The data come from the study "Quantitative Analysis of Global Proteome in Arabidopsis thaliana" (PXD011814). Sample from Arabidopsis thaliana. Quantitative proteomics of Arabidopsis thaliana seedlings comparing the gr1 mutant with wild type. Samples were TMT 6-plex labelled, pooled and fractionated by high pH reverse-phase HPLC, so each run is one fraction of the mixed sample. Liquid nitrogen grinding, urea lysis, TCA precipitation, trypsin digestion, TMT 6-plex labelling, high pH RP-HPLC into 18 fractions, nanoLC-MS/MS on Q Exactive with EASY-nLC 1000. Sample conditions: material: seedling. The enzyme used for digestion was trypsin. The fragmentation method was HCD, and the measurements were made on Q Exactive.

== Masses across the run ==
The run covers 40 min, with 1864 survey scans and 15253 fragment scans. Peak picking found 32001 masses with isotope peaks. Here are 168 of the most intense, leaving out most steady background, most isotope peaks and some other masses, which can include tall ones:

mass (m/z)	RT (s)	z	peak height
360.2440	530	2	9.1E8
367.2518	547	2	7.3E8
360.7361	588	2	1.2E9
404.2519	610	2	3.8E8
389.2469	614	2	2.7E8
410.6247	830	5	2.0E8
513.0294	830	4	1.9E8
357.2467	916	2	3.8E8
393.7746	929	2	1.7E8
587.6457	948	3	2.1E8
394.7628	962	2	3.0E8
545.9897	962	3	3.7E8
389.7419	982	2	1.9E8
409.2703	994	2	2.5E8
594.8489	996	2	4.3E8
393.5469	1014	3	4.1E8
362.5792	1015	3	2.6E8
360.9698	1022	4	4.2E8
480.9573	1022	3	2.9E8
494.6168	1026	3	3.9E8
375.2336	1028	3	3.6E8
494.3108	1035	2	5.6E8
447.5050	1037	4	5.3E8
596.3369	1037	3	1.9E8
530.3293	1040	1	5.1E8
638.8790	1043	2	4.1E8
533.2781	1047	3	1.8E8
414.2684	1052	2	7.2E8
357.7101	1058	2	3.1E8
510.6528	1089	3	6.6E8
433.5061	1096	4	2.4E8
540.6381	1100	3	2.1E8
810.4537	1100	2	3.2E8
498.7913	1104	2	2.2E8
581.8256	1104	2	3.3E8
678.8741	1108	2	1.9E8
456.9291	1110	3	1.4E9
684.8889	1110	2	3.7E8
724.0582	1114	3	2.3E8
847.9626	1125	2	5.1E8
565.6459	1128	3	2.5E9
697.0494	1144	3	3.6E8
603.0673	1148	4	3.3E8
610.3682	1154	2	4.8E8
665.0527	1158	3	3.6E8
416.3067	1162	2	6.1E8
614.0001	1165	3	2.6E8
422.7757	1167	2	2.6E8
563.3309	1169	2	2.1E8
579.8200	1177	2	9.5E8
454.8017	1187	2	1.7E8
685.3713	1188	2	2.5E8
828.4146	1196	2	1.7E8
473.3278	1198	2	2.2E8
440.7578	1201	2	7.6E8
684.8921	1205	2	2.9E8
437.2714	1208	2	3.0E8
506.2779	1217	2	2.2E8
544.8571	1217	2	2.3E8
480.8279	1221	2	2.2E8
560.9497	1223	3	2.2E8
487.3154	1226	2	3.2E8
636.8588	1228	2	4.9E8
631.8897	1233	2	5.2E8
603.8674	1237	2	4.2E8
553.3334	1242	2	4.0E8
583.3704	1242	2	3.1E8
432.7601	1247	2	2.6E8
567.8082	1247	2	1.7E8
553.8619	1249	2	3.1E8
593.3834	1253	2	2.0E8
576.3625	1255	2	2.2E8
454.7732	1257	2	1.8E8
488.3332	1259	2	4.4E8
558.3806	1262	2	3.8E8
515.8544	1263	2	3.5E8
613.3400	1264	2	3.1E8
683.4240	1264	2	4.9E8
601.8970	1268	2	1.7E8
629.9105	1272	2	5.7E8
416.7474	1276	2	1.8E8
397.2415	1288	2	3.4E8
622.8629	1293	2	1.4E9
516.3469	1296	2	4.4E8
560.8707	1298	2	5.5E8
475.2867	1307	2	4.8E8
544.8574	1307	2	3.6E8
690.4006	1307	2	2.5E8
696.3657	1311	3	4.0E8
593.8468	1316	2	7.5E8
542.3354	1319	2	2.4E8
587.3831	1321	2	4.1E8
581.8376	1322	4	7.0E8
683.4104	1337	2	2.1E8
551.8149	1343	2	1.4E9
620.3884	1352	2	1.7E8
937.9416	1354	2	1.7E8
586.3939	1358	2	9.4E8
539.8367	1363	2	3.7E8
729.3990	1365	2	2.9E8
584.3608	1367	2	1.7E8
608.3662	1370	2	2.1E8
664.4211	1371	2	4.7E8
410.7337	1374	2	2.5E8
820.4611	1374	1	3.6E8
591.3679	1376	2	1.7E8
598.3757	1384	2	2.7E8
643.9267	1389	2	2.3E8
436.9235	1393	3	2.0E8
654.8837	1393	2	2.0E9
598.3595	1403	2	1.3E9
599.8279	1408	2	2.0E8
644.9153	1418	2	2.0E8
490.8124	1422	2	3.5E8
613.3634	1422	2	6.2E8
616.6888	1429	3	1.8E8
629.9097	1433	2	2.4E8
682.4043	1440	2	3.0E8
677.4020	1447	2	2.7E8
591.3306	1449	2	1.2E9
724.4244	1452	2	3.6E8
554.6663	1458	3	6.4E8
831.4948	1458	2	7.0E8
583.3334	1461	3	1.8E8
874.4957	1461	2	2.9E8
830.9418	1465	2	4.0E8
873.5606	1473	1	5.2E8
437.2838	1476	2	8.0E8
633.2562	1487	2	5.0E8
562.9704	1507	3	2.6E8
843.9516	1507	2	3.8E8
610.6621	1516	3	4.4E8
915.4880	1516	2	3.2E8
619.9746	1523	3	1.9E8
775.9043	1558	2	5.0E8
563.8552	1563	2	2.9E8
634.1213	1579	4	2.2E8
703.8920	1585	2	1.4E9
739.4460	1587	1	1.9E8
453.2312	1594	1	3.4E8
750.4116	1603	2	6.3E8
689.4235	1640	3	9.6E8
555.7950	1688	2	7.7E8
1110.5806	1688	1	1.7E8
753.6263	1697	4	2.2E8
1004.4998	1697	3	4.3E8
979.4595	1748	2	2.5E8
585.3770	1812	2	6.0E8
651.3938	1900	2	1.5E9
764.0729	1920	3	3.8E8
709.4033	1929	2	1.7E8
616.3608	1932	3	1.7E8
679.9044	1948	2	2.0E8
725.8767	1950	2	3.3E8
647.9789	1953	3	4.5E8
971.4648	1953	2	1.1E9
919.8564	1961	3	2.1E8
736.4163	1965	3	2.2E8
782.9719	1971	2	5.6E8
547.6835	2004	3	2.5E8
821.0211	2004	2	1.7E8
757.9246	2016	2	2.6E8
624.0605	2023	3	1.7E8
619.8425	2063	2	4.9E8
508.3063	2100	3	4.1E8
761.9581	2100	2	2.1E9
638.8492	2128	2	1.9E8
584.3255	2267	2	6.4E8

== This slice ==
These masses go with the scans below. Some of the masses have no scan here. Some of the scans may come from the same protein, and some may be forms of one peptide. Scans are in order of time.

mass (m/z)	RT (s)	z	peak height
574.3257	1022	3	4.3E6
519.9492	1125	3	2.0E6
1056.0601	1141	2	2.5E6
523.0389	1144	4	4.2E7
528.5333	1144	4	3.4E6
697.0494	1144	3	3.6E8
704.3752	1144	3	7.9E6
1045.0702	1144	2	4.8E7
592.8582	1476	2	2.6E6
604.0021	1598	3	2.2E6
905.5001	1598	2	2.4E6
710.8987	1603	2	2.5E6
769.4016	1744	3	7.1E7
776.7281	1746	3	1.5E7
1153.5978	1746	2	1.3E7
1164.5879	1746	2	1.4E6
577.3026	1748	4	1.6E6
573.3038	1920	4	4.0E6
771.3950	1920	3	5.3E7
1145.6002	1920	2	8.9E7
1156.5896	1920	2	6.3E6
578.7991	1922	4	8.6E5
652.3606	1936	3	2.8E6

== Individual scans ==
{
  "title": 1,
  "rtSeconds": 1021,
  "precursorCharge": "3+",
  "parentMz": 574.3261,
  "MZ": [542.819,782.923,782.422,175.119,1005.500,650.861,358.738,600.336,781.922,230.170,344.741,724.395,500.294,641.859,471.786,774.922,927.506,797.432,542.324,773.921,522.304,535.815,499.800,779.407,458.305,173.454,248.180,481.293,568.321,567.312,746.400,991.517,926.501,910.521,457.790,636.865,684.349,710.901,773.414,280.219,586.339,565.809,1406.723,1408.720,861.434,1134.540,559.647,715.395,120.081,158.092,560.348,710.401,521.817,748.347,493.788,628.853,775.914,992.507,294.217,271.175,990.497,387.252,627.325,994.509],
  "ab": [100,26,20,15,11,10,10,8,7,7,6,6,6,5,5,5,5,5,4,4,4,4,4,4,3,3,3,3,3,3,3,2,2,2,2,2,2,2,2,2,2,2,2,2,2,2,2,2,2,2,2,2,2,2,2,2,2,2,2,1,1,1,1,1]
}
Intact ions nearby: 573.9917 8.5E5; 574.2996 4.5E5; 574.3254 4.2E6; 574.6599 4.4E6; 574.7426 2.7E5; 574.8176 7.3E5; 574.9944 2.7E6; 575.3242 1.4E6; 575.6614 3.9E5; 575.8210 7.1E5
Interpreted peaks: y1 175.119 | y4 522.304 | y6 779.407 | y8 1005.500 | y9 1134.540 | b1 2+ 294.217 | b2 2+ 358.738 | b4 2+ 471.786 | b5 2+ 535.815 | b6 2+ 600.336 | b7 2+ 650.861 | b8 2+ 724.395 | y1-NH3 158.092 | b7-H2O 2+ 641.859 | b8-H2O 2+ 715.395 | p-H2O 3+ 568.321 | Imm-F 120.081 | intact tag 230.170
Proposed sequence: [+229.1629]-K[+229.1629]EPEQETFVR
Estimated probability: 99%
Not ruled out: nothing close
From: AMP deaminase (AMPD, O80452)

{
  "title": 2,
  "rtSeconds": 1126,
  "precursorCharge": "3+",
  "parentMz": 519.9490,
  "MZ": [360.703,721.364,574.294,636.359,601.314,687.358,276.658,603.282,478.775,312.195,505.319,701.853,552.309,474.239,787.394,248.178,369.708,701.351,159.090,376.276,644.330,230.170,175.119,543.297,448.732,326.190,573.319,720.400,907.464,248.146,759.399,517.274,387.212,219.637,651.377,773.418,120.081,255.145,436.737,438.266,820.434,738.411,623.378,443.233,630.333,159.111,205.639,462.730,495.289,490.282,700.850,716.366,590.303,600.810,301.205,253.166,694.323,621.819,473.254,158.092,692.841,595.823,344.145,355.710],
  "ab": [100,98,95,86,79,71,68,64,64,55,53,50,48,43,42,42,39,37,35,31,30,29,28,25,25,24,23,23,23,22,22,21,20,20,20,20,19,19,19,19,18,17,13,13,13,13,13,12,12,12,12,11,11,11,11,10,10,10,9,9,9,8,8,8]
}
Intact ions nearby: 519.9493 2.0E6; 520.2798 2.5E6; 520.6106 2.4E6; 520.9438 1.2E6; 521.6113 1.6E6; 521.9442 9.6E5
Interpreted peaks: y1 175.119 | y5 517.274 | y6 574.294 | y7 721.364 | y8 820.434 | y9 907.464 | b1 301.205 | b2 438.266 | b2 2+ 219.637 | b3 495.289 | b3 2+ 248.146 | b4 552.309 | b4 2+ 276.658 | b5 651.377 | b5 2+ 326.190 | b6 738.411 | b6 2+ 369.708 | y1-NH3 158.092 | b6-H2O 720.400 | b6-H2O 2+ 360.703 | a5 623.378 | Imm-F 120.081 | intact tag 230.170
Proposed sequence: [+229.1629]-AHGGVSVFGGVGER
Estimated probability: 99%
Not ruled out: nothing close
From: ATP synthase subunit beta, chloroplastic (atpB, P19366)

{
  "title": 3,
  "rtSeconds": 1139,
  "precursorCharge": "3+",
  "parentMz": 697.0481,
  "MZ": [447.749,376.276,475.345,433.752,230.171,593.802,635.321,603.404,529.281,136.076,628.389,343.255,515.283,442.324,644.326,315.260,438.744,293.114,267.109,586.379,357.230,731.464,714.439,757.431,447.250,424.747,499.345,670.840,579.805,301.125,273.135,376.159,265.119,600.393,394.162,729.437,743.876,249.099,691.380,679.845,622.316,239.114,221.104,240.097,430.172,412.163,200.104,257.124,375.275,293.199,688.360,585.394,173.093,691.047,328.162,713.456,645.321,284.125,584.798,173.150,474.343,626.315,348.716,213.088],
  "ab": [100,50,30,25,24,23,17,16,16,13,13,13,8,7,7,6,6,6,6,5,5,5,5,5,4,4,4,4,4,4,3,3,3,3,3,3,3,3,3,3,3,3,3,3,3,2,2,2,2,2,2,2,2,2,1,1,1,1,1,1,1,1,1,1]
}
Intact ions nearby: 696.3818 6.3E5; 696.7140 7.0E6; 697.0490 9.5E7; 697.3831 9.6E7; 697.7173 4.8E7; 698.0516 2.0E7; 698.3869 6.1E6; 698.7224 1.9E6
Interpreted peaks: y1 376.276 | y2 475.345 | y3 603.404 | y4 731.464 | b1 343.255 | b2 442.324 | b3 499.345 | b4 628.389 | b5 757.431 | b6 2+ 447.749 | b7 2+ 529.281 | b8 2+ 593.802 | b9 2+ 644.326 | b10 2+ 679.845 | b11 2+ 743.876 | y3-H2O 585.394 | y3-NH3 586.379 | y4-H2O 713.456 | y4-NH3 714.439 | b6-H2O 2+ 438.744 | b8-H2O 2+ 584.798 | b9-H2O 2+ 635.321 | b10-H2O 2+ 670.840 | a1 315.260 | a4 600.393 | a5 729.437 | p-H2O 3+ 691.047 | p-NH3 3+ 691.380 | internal TA 173.093 | internal AQ 200.104 | internal EH-CO 239.114 | internal EH-H2O 249.099 | internal QQ 257.124 | internal YE-CO 265.119 | internal EH 267.109 | internal YE 293.114 | internal AQQ 328.162 | internal YET 394.162 | internal EHY-H2O 412.163 | internal EHY 430.172 | Imm-Y 136.076 | intact tag 230.171
Proposed sequence: [+229.1629]-IVGEEHYETAQQVK[+229.1629]
Estimated probability: 99%
Not ruled out: nothing close
From: ATP synthase subunit beta, chloroplastic (atpB, P19366)

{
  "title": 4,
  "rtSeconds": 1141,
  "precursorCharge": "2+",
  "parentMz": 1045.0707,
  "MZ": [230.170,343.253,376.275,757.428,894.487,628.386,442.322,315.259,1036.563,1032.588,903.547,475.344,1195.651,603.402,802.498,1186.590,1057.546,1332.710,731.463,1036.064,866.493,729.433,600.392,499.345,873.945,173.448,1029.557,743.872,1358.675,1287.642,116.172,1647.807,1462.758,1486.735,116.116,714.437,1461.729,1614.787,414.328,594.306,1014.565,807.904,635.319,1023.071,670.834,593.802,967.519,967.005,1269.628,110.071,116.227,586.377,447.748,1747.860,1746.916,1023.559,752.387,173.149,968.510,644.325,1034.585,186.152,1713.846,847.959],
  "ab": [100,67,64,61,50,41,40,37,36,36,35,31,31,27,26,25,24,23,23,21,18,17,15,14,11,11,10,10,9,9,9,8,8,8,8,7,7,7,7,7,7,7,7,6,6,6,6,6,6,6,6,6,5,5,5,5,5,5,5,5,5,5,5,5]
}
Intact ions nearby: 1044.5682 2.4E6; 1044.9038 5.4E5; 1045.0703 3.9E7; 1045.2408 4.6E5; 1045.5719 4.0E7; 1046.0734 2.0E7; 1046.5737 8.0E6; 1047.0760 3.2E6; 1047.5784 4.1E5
The same neutral mass as scan 3, at another charge and at about the same time. Shared peaks include that scan's b5, b8 2+, b9 2+, b11 2+, y1, y2, y3 and y4.
Interpreted peaks: y1 376.275 | y2 475.344 | y3 603.402 | y4 731.463 | y5 802.498 | y6 903.547 | y7 1032.588 | y8 1195.651 | y9 1332.710 | y12 1647.807 | y13 2+ 873.945 | b1 343.253 | b2 442.322 | b3 499.345 | b4 628.386 | b5 757.428 | b6 894.487 | b7 1057.546 | b8 1186.590 | b8 2+ 593.802 | b9 1287.642 | b9 2+ 644.325 | b10 1358.675 | b11 1486.735 | b11 2+ 743.872 | b12 1614.787 | b12 2+ 807.904 | y3-NH3 586.377 | y4-NH3 714.437 | b9-H2O 1269.628 | b9-H2O 2+ 635.319 | b10-H2O 2+ 670.834 | a1 315.259 | a2 414.328 | a4 600.392 | a5 729.433 | a6 866.493 | a7 1029.557 | p-H2O 2+ 1036.064 | p-NH3 2+ 1036.563 | Imm-H 110.071 | intact tag 230.170 | b8 2+ isotope 594.306
Proposed sequence: [+229.1629]-IVGEEHYETAQQVK[+229.1629]
Estimated probability: 99%
Not ruled out: nothing close
From: ATP synthase subunit beta, chloroplastic (atpB, P19366)

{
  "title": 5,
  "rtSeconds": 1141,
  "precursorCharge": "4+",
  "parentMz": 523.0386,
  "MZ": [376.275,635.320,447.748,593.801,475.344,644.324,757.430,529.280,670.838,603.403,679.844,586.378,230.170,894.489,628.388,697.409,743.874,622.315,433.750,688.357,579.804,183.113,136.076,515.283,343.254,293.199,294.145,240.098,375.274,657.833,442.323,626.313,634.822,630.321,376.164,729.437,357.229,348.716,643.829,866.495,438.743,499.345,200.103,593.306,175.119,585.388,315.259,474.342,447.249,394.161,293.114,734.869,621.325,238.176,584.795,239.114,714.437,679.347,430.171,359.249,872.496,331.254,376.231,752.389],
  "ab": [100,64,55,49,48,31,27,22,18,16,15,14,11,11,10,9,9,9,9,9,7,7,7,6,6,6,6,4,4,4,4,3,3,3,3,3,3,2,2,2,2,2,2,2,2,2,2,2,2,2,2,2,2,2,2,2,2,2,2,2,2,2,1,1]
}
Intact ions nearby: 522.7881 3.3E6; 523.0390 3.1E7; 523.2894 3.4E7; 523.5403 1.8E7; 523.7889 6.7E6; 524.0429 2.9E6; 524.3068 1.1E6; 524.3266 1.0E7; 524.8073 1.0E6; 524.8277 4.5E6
Same neutral mass as scan 4, in a different charge state and at about the same time. The peaks in common include that scan's b5, b6, b8 2+, b9 2+, b11 2+, y1, y2 and y3.
Interpreted peaks: y1 376.275 | y2 475.344 | y2 2+ 238.176 | y3 603.403 | b1 343.254 | b2 442.323 | b3 499.345 | b4 628.388 | b5 757.430 | b6 894.489 | b6 2+ 447.748 | b7 2+ 529.280 | b8 2+ 593.801 | b9 2+ 644.324 | b10 2+ 679.844 | b11 2+ 743.874 | y1-NH3 359.249 | y3-H2O 585.388 | y3-NH3 586.378 | y4-NH3 714.437 | b6-H2O 2+ 438.743 | b8-H2O 2+ 584.795 | b9-H2O 2+ 635.320 | b10-H2O 2+ 670.838 | b11-H2O 2+ 734.869 | a1 315.259 | a5 729.437 | a6 866.495 | internal AQ 200.103 | internal YE 293.114 | internal YET 394.161 | internal EHY 430.171 | Imm-Y 136.076 | intact tag 230.170
Proposed sequence: [+229.1629]-IVGEEHYETAQQVK[+229.1629]
Estimated probability: 99%
Not ruled out: nothing close
From: ATP synthase subunit beta, chloroplastic (atpB, P19366)

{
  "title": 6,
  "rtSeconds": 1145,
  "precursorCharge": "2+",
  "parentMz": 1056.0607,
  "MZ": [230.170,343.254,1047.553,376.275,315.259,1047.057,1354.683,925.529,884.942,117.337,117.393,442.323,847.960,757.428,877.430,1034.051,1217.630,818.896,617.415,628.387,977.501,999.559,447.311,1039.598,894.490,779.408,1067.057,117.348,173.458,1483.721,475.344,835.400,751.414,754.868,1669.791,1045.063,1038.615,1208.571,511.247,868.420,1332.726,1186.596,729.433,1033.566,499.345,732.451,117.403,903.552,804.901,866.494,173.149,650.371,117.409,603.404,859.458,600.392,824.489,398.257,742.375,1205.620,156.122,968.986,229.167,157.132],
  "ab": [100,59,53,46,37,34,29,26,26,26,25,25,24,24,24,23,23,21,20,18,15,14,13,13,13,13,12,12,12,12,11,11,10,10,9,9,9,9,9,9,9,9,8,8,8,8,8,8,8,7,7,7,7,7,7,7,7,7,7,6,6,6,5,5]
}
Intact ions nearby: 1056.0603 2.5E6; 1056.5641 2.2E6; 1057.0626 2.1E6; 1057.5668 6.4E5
Interpreted peaks: no ion series assigned
Proposed sequence: none found

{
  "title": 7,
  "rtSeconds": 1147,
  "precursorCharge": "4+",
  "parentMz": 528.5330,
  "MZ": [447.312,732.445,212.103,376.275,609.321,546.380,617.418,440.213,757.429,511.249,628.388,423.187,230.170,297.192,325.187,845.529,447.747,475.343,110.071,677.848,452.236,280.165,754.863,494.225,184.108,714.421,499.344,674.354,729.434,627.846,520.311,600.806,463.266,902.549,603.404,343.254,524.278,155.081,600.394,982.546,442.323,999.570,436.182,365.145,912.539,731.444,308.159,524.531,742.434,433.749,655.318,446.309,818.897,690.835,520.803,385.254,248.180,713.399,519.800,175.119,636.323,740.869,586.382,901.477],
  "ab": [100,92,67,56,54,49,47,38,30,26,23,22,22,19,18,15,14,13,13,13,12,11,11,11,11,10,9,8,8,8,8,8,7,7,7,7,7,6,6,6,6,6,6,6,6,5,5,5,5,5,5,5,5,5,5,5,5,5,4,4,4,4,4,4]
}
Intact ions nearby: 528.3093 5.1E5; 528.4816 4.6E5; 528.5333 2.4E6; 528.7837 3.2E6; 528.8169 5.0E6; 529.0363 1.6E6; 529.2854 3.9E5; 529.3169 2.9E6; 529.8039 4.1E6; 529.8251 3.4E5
Relative to scan 4, the neutral mass is about 21.98 Da heavier. The peaks in common include that scan's b1, b2, b3, b4, b5, y1, y2 and y3. Moved by the same mass, divided by the ion's charge: scan 4's b9 2+ to 655.318, b11 2+ to 754.863, b12 2+ to 818.897.
Interpreted peaks: y1 376.275 | y2 475.343 | y3 603.404 | y8 2+ 609.321 | y9 2+ 677.848 | y9 3+ 452.236 | b1 343.254 | b2 442.323 | b3 499.344 | b4 628.388 | b5 757.429 | b6 2+ 447.747 | b9 2+ 655.318 | b10 2+ 690.835 | b11 2+ 754.863 | b12 2+ 818.897 | y8-NH3 2+ 600.806 | a4 600.394 | a5 729.434 | p-NH3 4+ 524.278 | Imm-H 110.071 | intact tag 230.170 | p-NH3 4+ isotope 524.531
Proposed sequence: [+229.1629]-IVGEEHYETAQQVK[+229.1629] with a sodium ion in place of a proton (+21.982 Da); the site is not settled
Estimated probability: 90%
Not ruled out: nothing close
From: ATP synthase subunit beta, chloroplastic (atpB, P19366)

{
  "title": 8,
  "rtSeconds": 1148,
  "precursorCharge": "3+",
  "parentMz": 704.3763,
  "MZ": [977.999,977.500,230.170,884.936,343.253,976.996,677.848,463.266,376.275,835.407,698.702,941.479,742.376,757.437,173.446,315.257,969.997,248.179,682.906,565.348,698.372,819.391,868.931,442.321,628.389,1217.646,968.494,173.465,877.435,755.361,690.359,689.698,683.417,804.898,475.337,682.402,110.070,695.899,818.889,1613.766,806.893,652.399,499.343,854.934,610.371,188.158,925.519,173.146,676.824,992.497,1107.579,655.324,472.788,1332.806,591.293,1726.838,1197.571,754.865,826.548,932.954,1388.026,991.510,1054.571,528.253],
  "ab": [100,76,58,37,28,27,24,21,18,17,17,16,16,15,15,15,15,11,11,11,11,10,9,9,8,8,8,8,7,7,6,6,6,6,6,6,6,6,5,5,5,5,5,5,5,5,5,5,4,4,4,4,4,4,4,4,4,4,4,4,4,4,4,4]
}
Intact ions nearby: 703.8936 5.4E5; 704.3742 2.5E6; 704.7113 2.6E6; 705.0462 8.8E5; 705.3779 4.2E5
Same neutral mass and time as scan 7, whose b3, b4, b5, b9 2+, b11 2+, b12 2+, y2 and y9 2+ are here too. So this is probably the same peptide, although on its own this scan gives no match.
Interpreted peaks: no ion series assigned
Proposed sequence: not identified

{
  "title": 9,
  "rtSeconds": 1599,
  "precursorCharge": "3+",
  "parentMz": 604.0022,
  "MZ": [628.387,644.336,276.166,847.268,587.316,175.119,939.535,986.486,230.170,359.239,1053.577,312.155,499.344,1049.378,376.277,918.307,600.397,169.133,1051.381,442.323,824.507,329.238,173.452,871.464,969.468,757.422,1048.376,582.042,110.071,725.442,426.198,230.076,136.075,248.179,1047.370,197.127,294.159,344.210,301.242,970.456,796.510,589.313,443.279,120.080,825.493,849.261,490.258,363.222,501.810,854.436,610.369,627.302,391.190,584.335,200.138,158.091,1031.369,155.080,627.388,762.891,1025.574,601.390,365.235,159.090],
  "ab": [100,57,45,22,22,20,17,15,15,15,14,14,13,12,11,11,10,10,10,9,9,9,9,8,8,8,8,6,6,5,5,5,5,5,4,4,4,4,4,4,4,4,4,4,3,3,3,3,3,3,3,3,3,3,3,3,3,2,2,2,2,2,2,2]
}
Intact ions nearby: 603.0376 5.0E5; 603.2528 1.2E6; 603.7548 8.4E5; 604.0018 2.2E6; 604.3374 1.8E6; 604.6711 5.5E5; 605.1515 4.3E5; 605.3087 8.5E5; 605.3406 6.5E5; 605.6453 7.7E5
Interpreted peaks: y1 175.119 | y2 276.166 | y3 391.190 | y4 490.258 | y5 587.316 | y5 2+ 294.159 | y6 644.336 | y7 757.422 | y8 871.464 | y9 986.486 | b1 329.238 | b2 442.323 | b3 499.344 | b4 628.387 | b5 725.442 | b6 824.507 | b7 939.535 | b8 1053.577 | y1-NH3 158.091 | y8-NH3 854.436 | y9-NH3 969.468 | a1 301.242 | a6 796.510 | internal GP 155.080 | internal PV-CO 169.133 | internal PV 197.127 | internal DN 230.076 | internal PVD 312.155 | internal PVDN 426.198 | intact tag 230.170
Proposed sequence: [+229.1629]-VLGEPVDNLGPVDTR
Estimated probability: 99%
Not ruled out: nothing close
From: ATP synthase subunit beta, chloroplastic (atpB, P19366)

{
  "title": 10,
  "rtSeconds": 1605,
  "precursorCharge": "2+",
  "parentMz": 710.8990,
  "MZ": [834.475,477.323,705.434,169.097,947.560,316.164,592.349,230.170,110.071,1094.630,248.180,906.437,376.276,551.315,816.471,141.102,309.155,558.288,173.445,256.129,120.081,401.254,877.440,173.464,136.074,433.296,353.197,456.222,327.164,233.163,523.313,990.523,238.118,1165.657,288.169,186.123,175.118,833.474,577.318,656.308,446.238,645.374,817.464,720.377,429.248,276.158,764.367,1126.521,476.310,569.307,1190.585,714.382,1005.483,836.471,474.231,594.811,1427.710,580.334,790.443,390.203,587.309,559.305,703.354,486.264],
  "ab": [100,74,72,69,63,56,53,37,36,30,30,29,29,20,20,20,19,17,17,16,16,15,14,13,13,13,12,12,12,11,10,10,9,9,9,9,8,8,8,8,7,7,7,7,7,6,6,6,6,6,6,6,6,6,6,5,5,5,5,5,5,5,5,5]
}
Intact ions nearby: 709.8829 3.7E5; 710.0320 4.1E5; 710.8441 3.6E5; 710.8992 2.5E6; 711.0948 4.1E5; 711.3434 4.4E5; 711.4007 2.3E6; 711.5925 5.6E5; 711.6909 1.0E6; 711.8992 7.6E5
Interpreted peaks: y1 376.276 | y2 477.323 | y3 592.349 | y4 705.434 | y5 834.475 | y6 947.560 | y7 1094.630 | y8 1165.657 | b3 256.129 | b4 327.164 | b5 474.231 | y5-H2O 816.471 | b3-H2O 238.118 | b4-H2O 309.155 | b5-H2O 456.222 | b6-H2O 569.307 | a5 446.238 | internal AP-CO 141.102 | internal AP 169.097 | internal PAF 316.164 | internal FIE 390.203 | internal PAFI 429.248 | internal PAFIE 558.288 | Imm-F 120.081 | intact tag 230.170
Proposed sequence: SAPAFIELDTK[+229.1629]
Estimated probability: 99%
Not ruled out: nothing close
From: ATP synthase subunit beta, chloroplastic (atpB, P19366)

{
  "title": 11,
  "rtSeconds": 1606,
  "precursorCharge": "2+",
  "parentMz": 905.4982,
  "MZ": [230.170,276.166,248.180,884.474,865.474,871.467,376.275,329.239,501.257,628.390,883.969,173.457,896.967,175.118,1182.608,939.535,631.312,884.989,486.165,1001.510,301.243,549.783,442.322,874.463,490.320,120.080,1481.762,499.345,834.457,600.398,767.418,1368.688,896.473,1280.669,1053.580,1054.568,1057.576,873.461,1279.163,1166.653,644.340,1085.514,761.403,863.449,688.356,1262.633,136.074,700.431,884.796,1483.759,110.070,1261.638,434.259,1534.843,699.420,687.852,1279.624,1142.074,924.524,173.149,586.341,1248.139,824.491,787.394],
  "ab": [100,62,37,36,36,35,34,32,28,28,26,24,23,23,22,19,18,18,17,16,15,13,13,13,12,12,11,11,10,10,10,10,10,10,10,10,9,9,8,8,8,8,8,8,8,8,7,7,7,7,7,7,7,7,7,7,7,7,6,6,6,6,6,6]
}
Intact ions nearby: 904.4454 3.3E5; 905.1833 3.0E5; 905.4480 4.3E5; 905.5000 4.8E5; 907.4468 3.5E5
The same neutral mass as scan 9, at another charge and at about the same time. Shared peaks include scan 9's b3, b4, b7, b8, y1, y2, y6 and y8.
Interpreted peaks: y1 175.118 | y2 276.166 | y6 644.340 | y8 871.467 | y11 1182.608 | y13 1368.688 | y14 1481.762 | b1 329.239 | b2 442.322 | b3 499.345 | b4 628.390 | b7 939.535 | b8 1053.580 | b9 1166.653 | b13 1534.843 | a1 301.243 | intact tag 230.170
Proposed sequence: [+229.1629]-VLGEPVDNLGPVDTR
Estimated probability: 99%
Not ruled out: nothing close
From: ATP synthase subunit beta, chloroplastic (atpB, P19366)

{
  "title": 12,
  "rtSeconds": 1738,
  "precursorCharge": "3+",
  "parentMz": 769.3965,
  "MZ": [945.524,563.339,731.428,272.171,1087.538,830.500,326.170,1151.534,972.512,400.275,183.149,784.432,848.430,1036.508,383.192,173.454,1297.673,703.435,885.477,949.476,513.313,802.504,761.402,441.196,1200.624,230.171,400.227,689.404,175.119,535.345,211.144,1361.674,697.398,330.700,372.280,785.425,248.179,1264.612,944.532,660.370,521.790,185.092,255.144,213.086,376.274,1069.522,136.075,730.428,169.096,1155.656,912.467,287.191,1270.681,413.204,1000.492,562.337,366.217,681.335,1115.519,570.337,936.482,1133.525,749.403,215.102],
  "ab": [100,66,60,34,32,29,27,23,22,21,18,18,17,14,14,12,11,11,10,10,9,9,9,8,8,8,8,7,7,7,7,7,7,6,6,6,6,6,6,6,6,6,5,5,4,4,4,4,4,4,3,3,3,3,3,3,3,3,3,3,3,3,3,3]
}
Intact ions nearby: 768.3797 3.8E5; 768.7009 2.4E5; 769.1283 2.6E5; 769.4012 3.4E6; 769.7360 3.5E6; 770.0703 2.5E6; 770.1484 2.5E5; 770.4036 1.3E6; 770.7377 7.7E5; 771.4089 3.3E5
Interpreted peaks: y1 175.119 | y2 272.171 | y3 400.227 | y4 513.313 | y6 761.402 | y7 848.430 | y8 949.476 | y9 1036.508 | y10 1151.534 | y11 1264.612 | y12 1361.674 | y12 2+ 681.335 | b1 287.191 | b2 400.275 | b3 563.339 | b5 731.428 | b6 830.500 | b7 945.524 | b9 1155.656 | b10 1270.681 | y2-NH3 255.144 | y6-CH4SO 697.398 | y7-CH4SO 784.432 | y8-CH4SO 885.477 | y9-CH4SO 972.512 | y10-CH4SO 1087.538 | y10-H2O 1133.525 | y11-CH4SO 1200.624 | y12-CH4SO 1297.673 | a2 372.280 | a3 535.345 | a5 703.435 | a6 802.504 | internal PA 169.096 | internal PL-CO 183.149 | internal DP-CO 185.092 | internal PL 211.144 | internal DP 213.086 | internal VD 215.102 | internal DPL 326.170 | internal PAVD 383.192 | internal PLDS 413.204 | internal DPLD 441.196 | Imm-Y 136.075 | intact tag 230.171
Proposed sequence: [+229.1629]-GIYPAVDPLDSTSTM[+15.9949]LQPR
Estimated probability: 90%
Not ruled out: nothing close
From: ATP synthase subunit beta, chloroplastic (atpB, P19366)

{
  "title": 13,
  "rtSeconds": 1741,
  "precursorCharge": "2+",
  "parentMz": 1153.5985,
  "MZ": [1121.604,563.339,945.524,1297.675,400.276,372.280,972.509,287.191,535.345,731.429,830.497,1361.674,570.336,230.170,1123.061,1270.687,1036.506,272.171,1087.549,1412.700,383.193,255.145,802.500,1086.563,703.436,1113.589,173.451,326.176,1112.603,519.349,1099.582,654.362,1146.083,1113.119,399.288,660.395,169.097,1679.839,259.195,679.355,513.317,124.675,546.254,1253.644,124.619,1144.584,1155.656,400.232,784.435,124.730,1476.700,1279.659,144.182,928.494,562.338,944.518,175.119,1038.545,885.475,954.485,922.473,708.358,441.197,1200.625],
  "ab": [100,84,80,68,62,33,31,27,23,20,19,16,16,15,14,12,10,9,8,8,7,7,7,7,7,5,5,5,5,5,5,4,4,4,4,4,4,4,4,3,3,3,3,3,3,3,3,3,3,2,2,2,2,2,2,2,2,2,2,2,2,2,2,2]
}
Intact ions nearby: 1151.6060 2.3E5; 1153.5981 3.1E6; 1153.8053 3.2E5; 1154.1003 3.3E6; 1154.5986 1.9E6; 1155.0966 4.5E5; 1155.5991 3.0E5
The same neutral mass as scan 12, in a different charge state and at about the same time. The peaks in common include that scan's b9, b10, y1, y2, y3, y4, y9 and y12.
Interpreted peaks: y1 175.119 | y2 272.171 | y3 400.232 | y4 513.317 | y9 1036.506 | y12 1361.674 | y13 1476.700 | b1 287.191 | b2 400.276 | b3 563.339 | b4 660.395 | b5 731.429 | b6 830.497 | b7 945.524 | b9 1155.656 | b10 1270.687 | y2-NH3 255.145 | y7-CH4SO 784.435 | y8-CH4SO 885.475 | y9-CH4SO 972.509 | y11-CH4SO 1200.625 | y12-CH4SO 1297.675 | y13-CH4SO 1412.700 | a1 259.195 | a2 372.280 | a3 535.345 | a5 703.436 | a6 802.500 | p-CH4SO 2+ 1121.604 | p-H2O 2+ 1144.584 | internal PA 169.097 | internal PAVD 383.193 | internal DPLD 441.197 | intact tag 230.170
Proposed sequence: [+229.1629]-GIYPAVDPLDSTSTM[+15.9949]LQPR
Estimated probability: 99%
Not ruled out: nothing close
From: ATP synthase subunit beta, chloroplastic (atpB, P19366)

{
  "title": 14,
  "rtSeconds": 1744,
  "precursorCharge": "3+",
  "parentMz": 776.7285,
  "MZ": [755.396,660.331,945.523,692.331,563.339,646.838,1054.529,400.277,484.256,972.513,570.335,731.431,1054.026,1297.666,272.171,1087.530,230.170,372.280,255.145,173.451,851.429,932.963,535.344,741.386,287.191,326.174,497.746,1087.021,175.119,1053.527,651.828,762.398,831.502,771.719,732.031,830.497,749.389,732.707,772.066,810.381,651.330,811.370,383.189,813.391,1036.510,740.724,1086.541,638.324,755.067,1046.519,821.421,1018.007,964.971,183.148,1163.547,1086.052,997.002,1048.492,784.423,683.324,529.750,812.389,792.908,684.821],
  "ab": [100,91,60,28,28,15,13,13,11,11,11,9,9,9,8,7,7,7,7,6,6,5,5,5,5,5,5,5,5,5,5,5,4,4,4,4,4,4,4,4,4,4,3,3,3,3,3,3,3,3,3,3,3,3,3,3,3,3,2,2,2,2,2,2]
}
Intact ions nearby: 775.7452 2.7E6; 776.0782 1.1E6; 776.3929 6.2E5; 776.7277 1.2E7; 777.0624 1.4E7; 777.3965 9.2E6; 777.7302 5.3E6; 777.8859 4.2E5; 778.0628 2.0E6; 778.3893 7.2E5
Interpreted peaks: no ion series assigned
Proposed sequence: not identified

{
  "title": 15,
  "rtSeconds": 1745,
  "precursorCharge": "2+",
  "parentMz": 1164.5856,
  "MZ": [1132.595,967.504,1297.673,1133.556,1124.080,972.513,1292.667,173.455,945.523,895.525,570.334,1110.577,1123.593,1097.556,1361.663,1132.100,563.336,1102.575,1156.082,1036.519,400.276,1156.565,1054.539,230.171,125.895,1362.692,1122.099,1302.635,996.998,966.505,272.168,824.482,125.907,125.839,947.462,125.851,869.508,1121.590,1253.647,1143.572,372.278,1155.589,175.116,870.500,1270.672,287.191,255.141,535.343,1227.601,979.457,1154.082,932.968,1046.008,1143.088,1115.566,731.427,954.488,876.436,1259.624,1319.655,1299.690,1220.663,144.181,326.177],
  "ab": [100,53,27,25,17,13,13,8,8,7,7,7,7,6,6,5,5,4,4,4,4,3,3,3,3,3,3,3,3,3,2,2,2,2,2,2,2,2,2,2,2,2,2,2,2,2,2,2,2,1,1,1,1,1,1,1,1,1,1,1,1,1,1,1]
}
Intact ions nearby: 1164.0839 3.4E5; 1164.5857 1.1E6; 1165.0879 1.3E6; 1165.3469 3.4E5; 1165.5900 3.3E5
Interpreted peaks: y1 175.116 | y2 272.168 | y9 1036.519 | y12 1361.663 | b1 287.191 | b2 400.276 | b3 563.336 | b5 731.427 | b7 967.504 | b10 1292.667 | y2-NH3 255.141 | y9-CH4SO 972.513 | y12-CH4SO 1297.673 | a2 372.278 | a3 535.343 | p-H2O 2+ 1155.589 | p-NH3 2+ 1156.082 | intact tag 230.171
Proposed sequence: [+229.1629]-GIYPAVDPLDSTSTM[+15.9949]LQPR, carrying a sodium ion in place of a proton (+21.982 Da) at an undetermined site
Estimated probability: 40%
Not ruled out: nothing close
From: ATP synthase subunit beta, chloroplastic (atpB, P19366), if the peptide is right

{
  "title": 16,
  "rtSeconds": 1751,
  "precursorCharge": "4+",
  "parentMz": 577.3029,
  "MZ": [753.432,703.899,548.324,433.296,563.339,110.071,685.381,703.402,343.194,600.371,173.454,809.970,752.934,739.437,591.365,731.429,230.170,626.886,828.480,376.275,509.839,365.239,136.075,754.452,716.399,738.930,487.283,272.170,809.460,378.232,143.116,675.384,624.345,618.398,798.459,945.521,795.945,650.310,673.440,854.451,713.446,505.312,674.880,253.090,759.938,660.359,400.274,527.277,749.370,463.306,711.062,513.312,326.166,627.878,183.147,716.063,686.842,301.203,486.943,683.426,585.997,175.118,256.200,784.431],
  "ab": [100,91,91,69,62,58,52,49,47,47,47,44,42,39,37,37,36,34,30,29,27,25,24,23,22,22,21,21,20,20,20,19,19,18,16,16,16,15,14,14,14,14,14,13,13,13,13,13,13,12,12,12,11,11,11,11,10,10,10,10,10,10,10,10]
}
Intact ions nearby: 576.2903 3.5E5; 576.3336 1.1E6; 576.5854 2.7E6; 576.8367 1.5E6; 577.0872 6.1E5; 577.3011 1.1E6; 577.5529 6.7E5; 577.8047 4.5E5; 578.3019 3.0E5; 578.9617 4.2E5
Same neutral mass as scan 13, at another charge and at about the same time. Recurring here: scan 13's b2, b3, b5, b7, y1, y2 and y4.
Interpreted peaks: y1 175.118 | y2 272.170 | y4 513.312 | b2 400.274 | b3 563.339 | b5 731.429 | b7 945.521 | y7-CH4SO 784.431 | Imm-Y 136.075 | intact tag 230.170
Proposed sequence: [+229.1629]-GIYPAVDPLDSTSTM[+15.9949]LQPR
Estimated probability: 90%
Not ruled out: nothing close
From: ATP synthase subunit beta, chloroplastic (atpB, P19366)

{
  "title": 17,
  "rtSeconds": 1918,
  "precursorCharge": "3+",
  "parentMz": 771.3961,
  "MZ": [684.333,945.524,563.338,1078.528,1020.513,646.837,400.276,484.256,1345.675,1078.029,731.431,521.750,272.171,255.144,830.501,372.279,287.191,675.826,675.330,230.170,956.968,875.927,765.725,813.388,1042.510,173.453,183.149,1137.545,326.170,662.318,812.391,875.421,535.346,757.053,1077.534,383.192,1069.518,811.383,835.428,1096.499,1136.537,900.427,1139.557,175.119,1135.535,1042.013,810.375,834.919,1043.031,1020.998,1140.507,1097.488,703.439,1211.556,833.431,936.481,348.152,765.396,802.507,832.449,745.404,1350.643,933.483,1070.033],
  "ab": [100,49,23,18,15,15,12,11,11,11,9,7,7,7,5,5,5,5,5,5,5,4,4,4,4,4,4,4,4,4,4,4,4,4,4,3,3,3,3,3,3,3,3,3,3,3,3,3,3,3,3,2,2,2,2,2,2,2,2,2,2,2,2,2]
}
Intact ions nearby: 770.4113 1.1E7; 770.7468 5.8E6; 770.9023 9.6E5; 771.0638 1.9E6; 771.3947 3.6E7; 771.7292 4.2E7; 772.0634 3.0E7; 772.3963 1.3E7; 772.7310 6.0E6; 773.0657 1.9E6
Relative to scan 16, this peptide measures about 5.98 Da heavier. Recurring here: scan 16's b2, b3, b5, y1 and y2.
Interpreted peaks: y1 175.119 | y2 272.171 | y6 745.404 | y8 933.483 | y9 1020.513 | y10 1135.535 | y12 1345.675 | y16 2+ 875.421 | y17 2+ 956.968 | b1 287.191 | b2 400.276 | b3 563.338 | b5 731.431 | b6 830.501 | y2-NH3 255.144 | a2 372.279 | a3 535.346 | a6 802.507 | p-H2O 3+ 765.396 | p-NH3 3+ 765.725 | internal PLD 326.170 | internal D[+21.9819]PL 348.152 | intact tag 230.170 | y16 2+ isotope 875.927 | y10 isotope 1136.537 | y10 2nd isotope 1137.545
Proposed sequence: [+229.1629]-GIYPAVDPLDSTSTMLQPR with a sodium ion in place of a proton (+21.982 Da) (unlocalised)
Estimated probability: 90%
Not ruled out: nothing close
From: ATP synthase subunit beta, chloroplastic (atpB, P19366)

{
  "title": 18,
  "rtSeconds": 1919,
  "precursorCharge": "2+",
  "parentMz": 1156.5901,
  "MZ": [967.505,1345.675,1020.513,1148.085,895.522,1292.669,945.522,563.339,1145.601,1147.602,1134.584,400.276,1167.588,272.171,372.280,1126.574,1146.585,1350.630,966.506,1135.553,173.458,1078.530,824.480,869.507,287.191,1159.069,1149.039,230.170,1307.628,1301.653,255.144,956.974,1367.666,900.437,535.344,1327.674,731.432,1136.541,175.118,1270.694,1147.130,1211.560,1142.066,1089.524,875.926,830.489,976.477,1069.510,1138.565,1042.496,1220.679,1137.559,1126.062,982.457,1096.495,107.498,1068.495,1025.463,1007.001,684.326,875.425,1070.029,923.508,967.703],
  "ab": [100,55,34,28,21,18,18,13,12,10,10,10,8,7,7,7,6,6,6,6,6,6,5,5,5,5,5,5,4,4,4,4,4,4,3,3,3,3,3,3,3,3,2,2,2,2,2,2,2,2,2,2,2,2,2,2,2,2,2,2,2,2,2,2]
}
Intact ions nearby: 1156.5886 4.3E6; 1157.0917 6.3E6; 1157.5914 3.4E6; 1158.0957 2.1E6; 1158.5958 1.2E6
The same neutral mass as scan 17, at another charge and at about the same time. Recurring here: that scan's b5, b6, y1, y2, y9, y10, y12 and y16 2+.
Interpreted peaks: y1 175.118 | y2 272.171 | y9 1020.513 | y10 1135.553 | y12 1345.675 | y16 2+ 875.425 | b1 287.191 | b2 400.276 | b3 563.339 | b5 731.432 | b6 830.489 | b7 967.505 | b10 1292.669 | y2-NH3 255.144 | y12-H2O 1327.674 | a2 372.280 | a3 535.344 | p-NH3 2+ 1148.085 | intact tag 230.170 | y16 2+ isotope 875.926
Proposed sequence: [+229.1629]-GIYPAVDPLDSTSTMLQPR, carrying a sodium ion in place of a proton (+21.982 Da) at an undetermined site
Estimated probability: 90%
Not ruled out: nothing close
From: ATP synthase subunit beta, chloroplastic (atpB, P19366)

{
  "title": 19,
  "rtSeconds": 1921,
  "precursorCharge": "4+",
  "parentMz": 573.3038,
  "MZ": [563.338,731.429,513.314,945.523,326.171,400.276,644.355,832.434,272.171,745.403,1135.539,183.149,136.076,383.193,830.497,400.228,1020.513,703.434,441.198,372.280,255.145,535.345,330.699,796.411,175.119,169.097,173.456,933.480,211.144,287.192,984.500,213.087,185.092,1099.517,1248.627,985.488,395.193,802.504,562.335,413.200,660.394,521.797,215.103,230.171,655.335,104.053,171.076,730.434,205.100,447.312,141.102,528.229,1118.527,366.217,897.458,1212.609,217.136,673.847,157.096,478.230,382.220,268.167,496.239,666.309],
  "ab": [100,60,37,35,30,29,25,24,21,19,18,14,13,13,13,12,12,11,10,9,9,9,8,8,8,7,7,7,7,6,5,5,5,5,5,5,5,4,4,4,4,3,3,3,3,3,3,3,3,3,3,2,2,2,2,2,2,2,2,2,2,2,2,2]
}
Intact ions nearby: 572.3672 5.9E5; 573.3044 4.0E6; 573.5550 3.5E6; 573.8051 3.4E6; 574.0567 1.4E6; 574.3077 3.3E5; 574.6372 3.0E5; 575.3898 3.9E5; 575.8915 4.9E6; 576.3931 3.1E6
Relative to scan 12, the neutral mass is about 15.98 Da lighter. Shared peaks include scan 12's b3, b5, b6, b7, y1, y2, y3 and y4. Moved by the same mass: scan 12's y7 to 832.434, y8 to 933.480, y9 to 1020.513, y10 to 1135.539, y11 to 1248.627.
Interpreted peaks: y1 175.119 | y2 272.171 | y3 400.228 | y4 513.314 | y5 644.355 | y6 745.403 | y7 832.434 | y8 933.480 | y9 1020.513 | y10 1135.539 | y11 1248.627 | b1 287.192 | b2 400.276 | b3 563.338 | b4 660.394 | b5 731.429 | b6 830.497 | b7 945.523 | y2-NH3 255.145 | y3-H2O 382.220 | a2 372.280 | a3 535.345 | a5 703.434 | a6 802.504 | internal PA-CO 141.102 | internal PA 169.097 | internal PL-CO 183.149 | internal DP-CO 185.092 | internal PL 211.144 | internal DP 213.087 | internal VD 215.103 | internal PAV 268.167 | internal DPL 326.171 | internal PAVD 383.193 | internal PLDS 413.200 | internal DPLD 441.198 | Imm-M 104.053 | Imm-Y 136.076 | intact tag 230.171
Proposed sequence: [+229.1629]-GIYPAVDPLDSTSTMLQPR
Estimated probability: 99%
Not ruled out: nothing close
From: ATP synthase subunit beta, chloroplastic (atpB, P19366)

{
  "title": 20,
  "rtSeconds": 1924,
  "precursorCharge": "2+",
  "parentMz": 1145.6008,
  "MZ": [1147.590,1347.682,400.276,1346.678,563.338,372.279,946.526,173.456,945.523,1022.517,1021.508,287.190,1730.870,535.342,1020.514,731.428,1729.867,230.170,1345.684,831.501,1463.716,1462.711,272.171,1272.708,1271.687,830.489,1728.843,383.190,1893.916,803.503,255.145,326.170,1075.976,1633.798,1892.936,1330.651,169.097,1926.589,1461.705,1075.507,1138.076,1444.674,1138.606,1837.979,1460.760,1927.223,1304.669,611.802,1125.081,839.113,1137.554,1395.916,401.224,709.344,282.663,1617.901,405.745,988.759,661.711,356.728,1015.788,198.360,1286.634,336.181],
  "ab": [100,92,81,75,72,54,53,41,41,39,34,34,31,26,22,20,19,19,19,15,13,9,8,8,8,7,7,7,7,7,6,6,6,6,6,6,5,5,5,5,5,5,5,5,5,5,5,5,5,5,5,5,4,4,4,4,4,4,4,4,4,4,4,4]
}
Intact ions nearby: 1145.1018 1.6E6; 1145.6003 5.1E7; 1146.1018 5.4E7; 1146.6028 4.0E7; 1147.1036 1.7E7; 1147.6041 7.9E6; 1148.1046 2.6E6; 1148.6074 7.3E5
The same neutral mass as scan 19, in a different charge state and at about the same time. Recurring here: that scan's b1, b2, b3, b5, b6, b7, y2 and y9.
Interpreted peaks: y2 272.171 | y9 1020.514 | y12 1345.684 | b1 287.190 | b2 400.276 | b3 563.338 | b5 731.428 | b6 830.489 | b7 945.523 | y2-NH3 255.145 | a2 372.279 | a3 535.342 | internal DPL 326.170 | internal PAVD 383.190 | intact tag 230.170
Proposed sequence: [+229.1629]-GIYPAVDPLDSTSTMLQPR
Estimated probability: 90%
Not ruled out: nothing close
From: ATP synthase subunit beta, chloroplastic (atpB, P19366)

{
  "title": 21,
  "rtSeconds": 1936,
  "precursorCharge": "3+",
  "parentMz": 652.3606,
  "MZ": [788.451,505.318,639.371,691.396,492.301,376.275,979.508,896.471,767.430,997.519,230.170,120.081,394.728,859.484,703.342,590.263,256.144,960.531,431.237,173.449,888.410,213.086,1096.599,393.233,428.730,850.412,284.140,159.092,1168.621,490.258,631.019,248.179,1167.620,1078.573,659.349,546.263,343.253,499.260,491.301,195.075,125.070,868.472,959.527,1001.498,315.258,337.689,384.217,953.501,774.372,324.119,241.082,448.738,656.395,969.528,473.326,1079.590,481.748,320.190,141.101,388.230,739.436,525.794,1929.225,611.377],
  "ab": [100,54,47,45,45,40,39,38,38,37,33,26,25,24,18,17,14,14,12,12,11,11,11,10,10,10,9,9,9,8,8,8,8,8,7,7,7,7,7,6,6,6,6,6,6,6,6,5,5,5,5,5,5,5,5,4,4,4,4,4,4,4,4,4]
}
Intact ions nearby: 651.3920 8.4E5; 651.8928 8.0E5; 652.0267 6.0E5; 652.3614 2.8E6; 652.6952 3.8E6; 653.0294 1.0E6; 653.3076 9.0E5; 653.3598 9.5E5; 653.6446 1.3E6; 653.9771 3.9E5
Interpreted peaks: y1 376.275 | y2 505.318 | y3 691.396 | y4 788.451 | y4 2+ 394.728 | y5 859.484 | b1 393.233 | b2 492.301 | b3 639.371 | b4 767.430 | b5 896.471 | b6 997.519 | b8 1167.620 | y3-NH3 2+ 337.689 | b6-H2O 979.508 | b7-H2O 1078.573 | a3 611.377 | a4 739.436 | a5 868.472 | a6 969.528 | internal PW-CO 256.144 | internal PW 284.140 | Imm-F 120.081 | Imm-W 159.092 | intact tag 230.170 | b8 isotope 1168.621
Proposed sequence: [+229.1629]-YVFQETVAPWEK[+229.1629]
Estimated probability: 99%
Not ruled out: nothing close
From: AMP deaminase (AMPD, O80452)

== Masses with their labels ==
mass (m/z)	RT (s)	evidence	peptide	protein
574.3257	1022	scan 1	[+229.1629]-K[+229.1629]EPEQETFVR	AMPD
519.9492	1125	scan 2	[+229.1629]-AHGGVSVFGGVGER	atpB
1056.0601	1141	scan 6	unlabelled	-
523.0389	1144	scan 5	[+229.1629]-IVGEEHYETAQQVK[+229.1629]	atpB
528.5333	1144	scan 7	[+229.1629]-IVGEEHYETAQQVK[+229.1629], carrying a sodium ion in place of a proton (+21.982 Da) at an undetermined site	atpB
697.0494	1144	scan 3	[+229.1629]-IVGEEHYETAQQVK[+229.1629]	atpB
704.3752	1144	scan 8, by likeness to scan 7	[+229.1629]-IVGEEHYETAQQVK[+229.1629] plus a sodium ion in place of a proton (+21.982 Da), site not determined	atpB
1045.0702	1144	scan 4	[+229.1629]-IVGEEHYETAQQVK[+229.1629]	atpB
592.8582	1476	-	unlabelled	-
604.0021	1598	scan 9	[+229.1629]-VLGEPVDNLGPVDTR	atpB
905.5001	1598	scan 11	[+229.1629]-VLGEPVDNLGPVDTR	atpB
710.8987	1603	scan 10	SAPAFIELDTK[+229.1629]	atpB
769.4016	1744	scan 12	[+229.1629]-GIYPAVDPLDSTSTM[+15.9949]LQPR	atpB
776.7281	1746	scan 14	unlabelled	-
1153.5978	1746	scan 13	[+229.1629]-GIYPAVDPLDSTSTM[+15.9949]LQPR	atpB
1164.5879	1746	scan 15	[+229.1629]-GIYPAVDPLDSTSTM[+15.9949]LQPR + a sodium ion in place of a proton (+21.982 Da) (site open) (only a guess)	atpB, if the peptide is right
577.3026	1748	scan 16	[+229.1629]-GIYPAVDPLDSTSTM[+15.9949]LQPR	atpB
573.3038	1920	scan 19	[+229.1629]-GIYPAVDPLDSTSTMLQPR	atpB
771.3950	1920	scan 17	[+229.1629]-GIYPAVDPLDSTSTMLQPR + a sodium ion in place of a proton (+21.982 Da) (site open)	atpB
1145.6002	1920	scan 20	[+229.1629]-GIYPAVDPLDSTSTMLQPR	atpB
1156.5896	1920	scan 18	[+229.1629]-GIYPAVDPLDSTSTMLQPR plus a sodium ion in place of a proton (+21.982 Da), site not determined	atpB
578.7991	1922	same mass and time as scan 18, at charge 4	[+229.1629]-GIYPAVDPLDSTSTMLQPR and a sodium ion in place of a proton (+21.982 Da), position not fixed by the fragments	atpB
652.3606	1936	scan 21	[+229.1629]-YVFQETVAPWEK[+229.1629]	AMPD

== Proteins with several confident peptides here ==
- Scans 1 and 21: 2 peptides of AMP deaminase (AMPD, O80452). These scans cover residues 223-232 and 261-272 of its 839 residues.
- Scans 2, 3, 4, 5, 7, 9, 10, 11, 12, 13, 16, 17, 18, 19 and 20: 5 peptides of ATP synthase subunit beta, chloroplastic (atpB, P19366). These scans cover residues 113-127, 135-145, 192-205 and 360-392 of its 498 residues. Scan 15 may belong here too.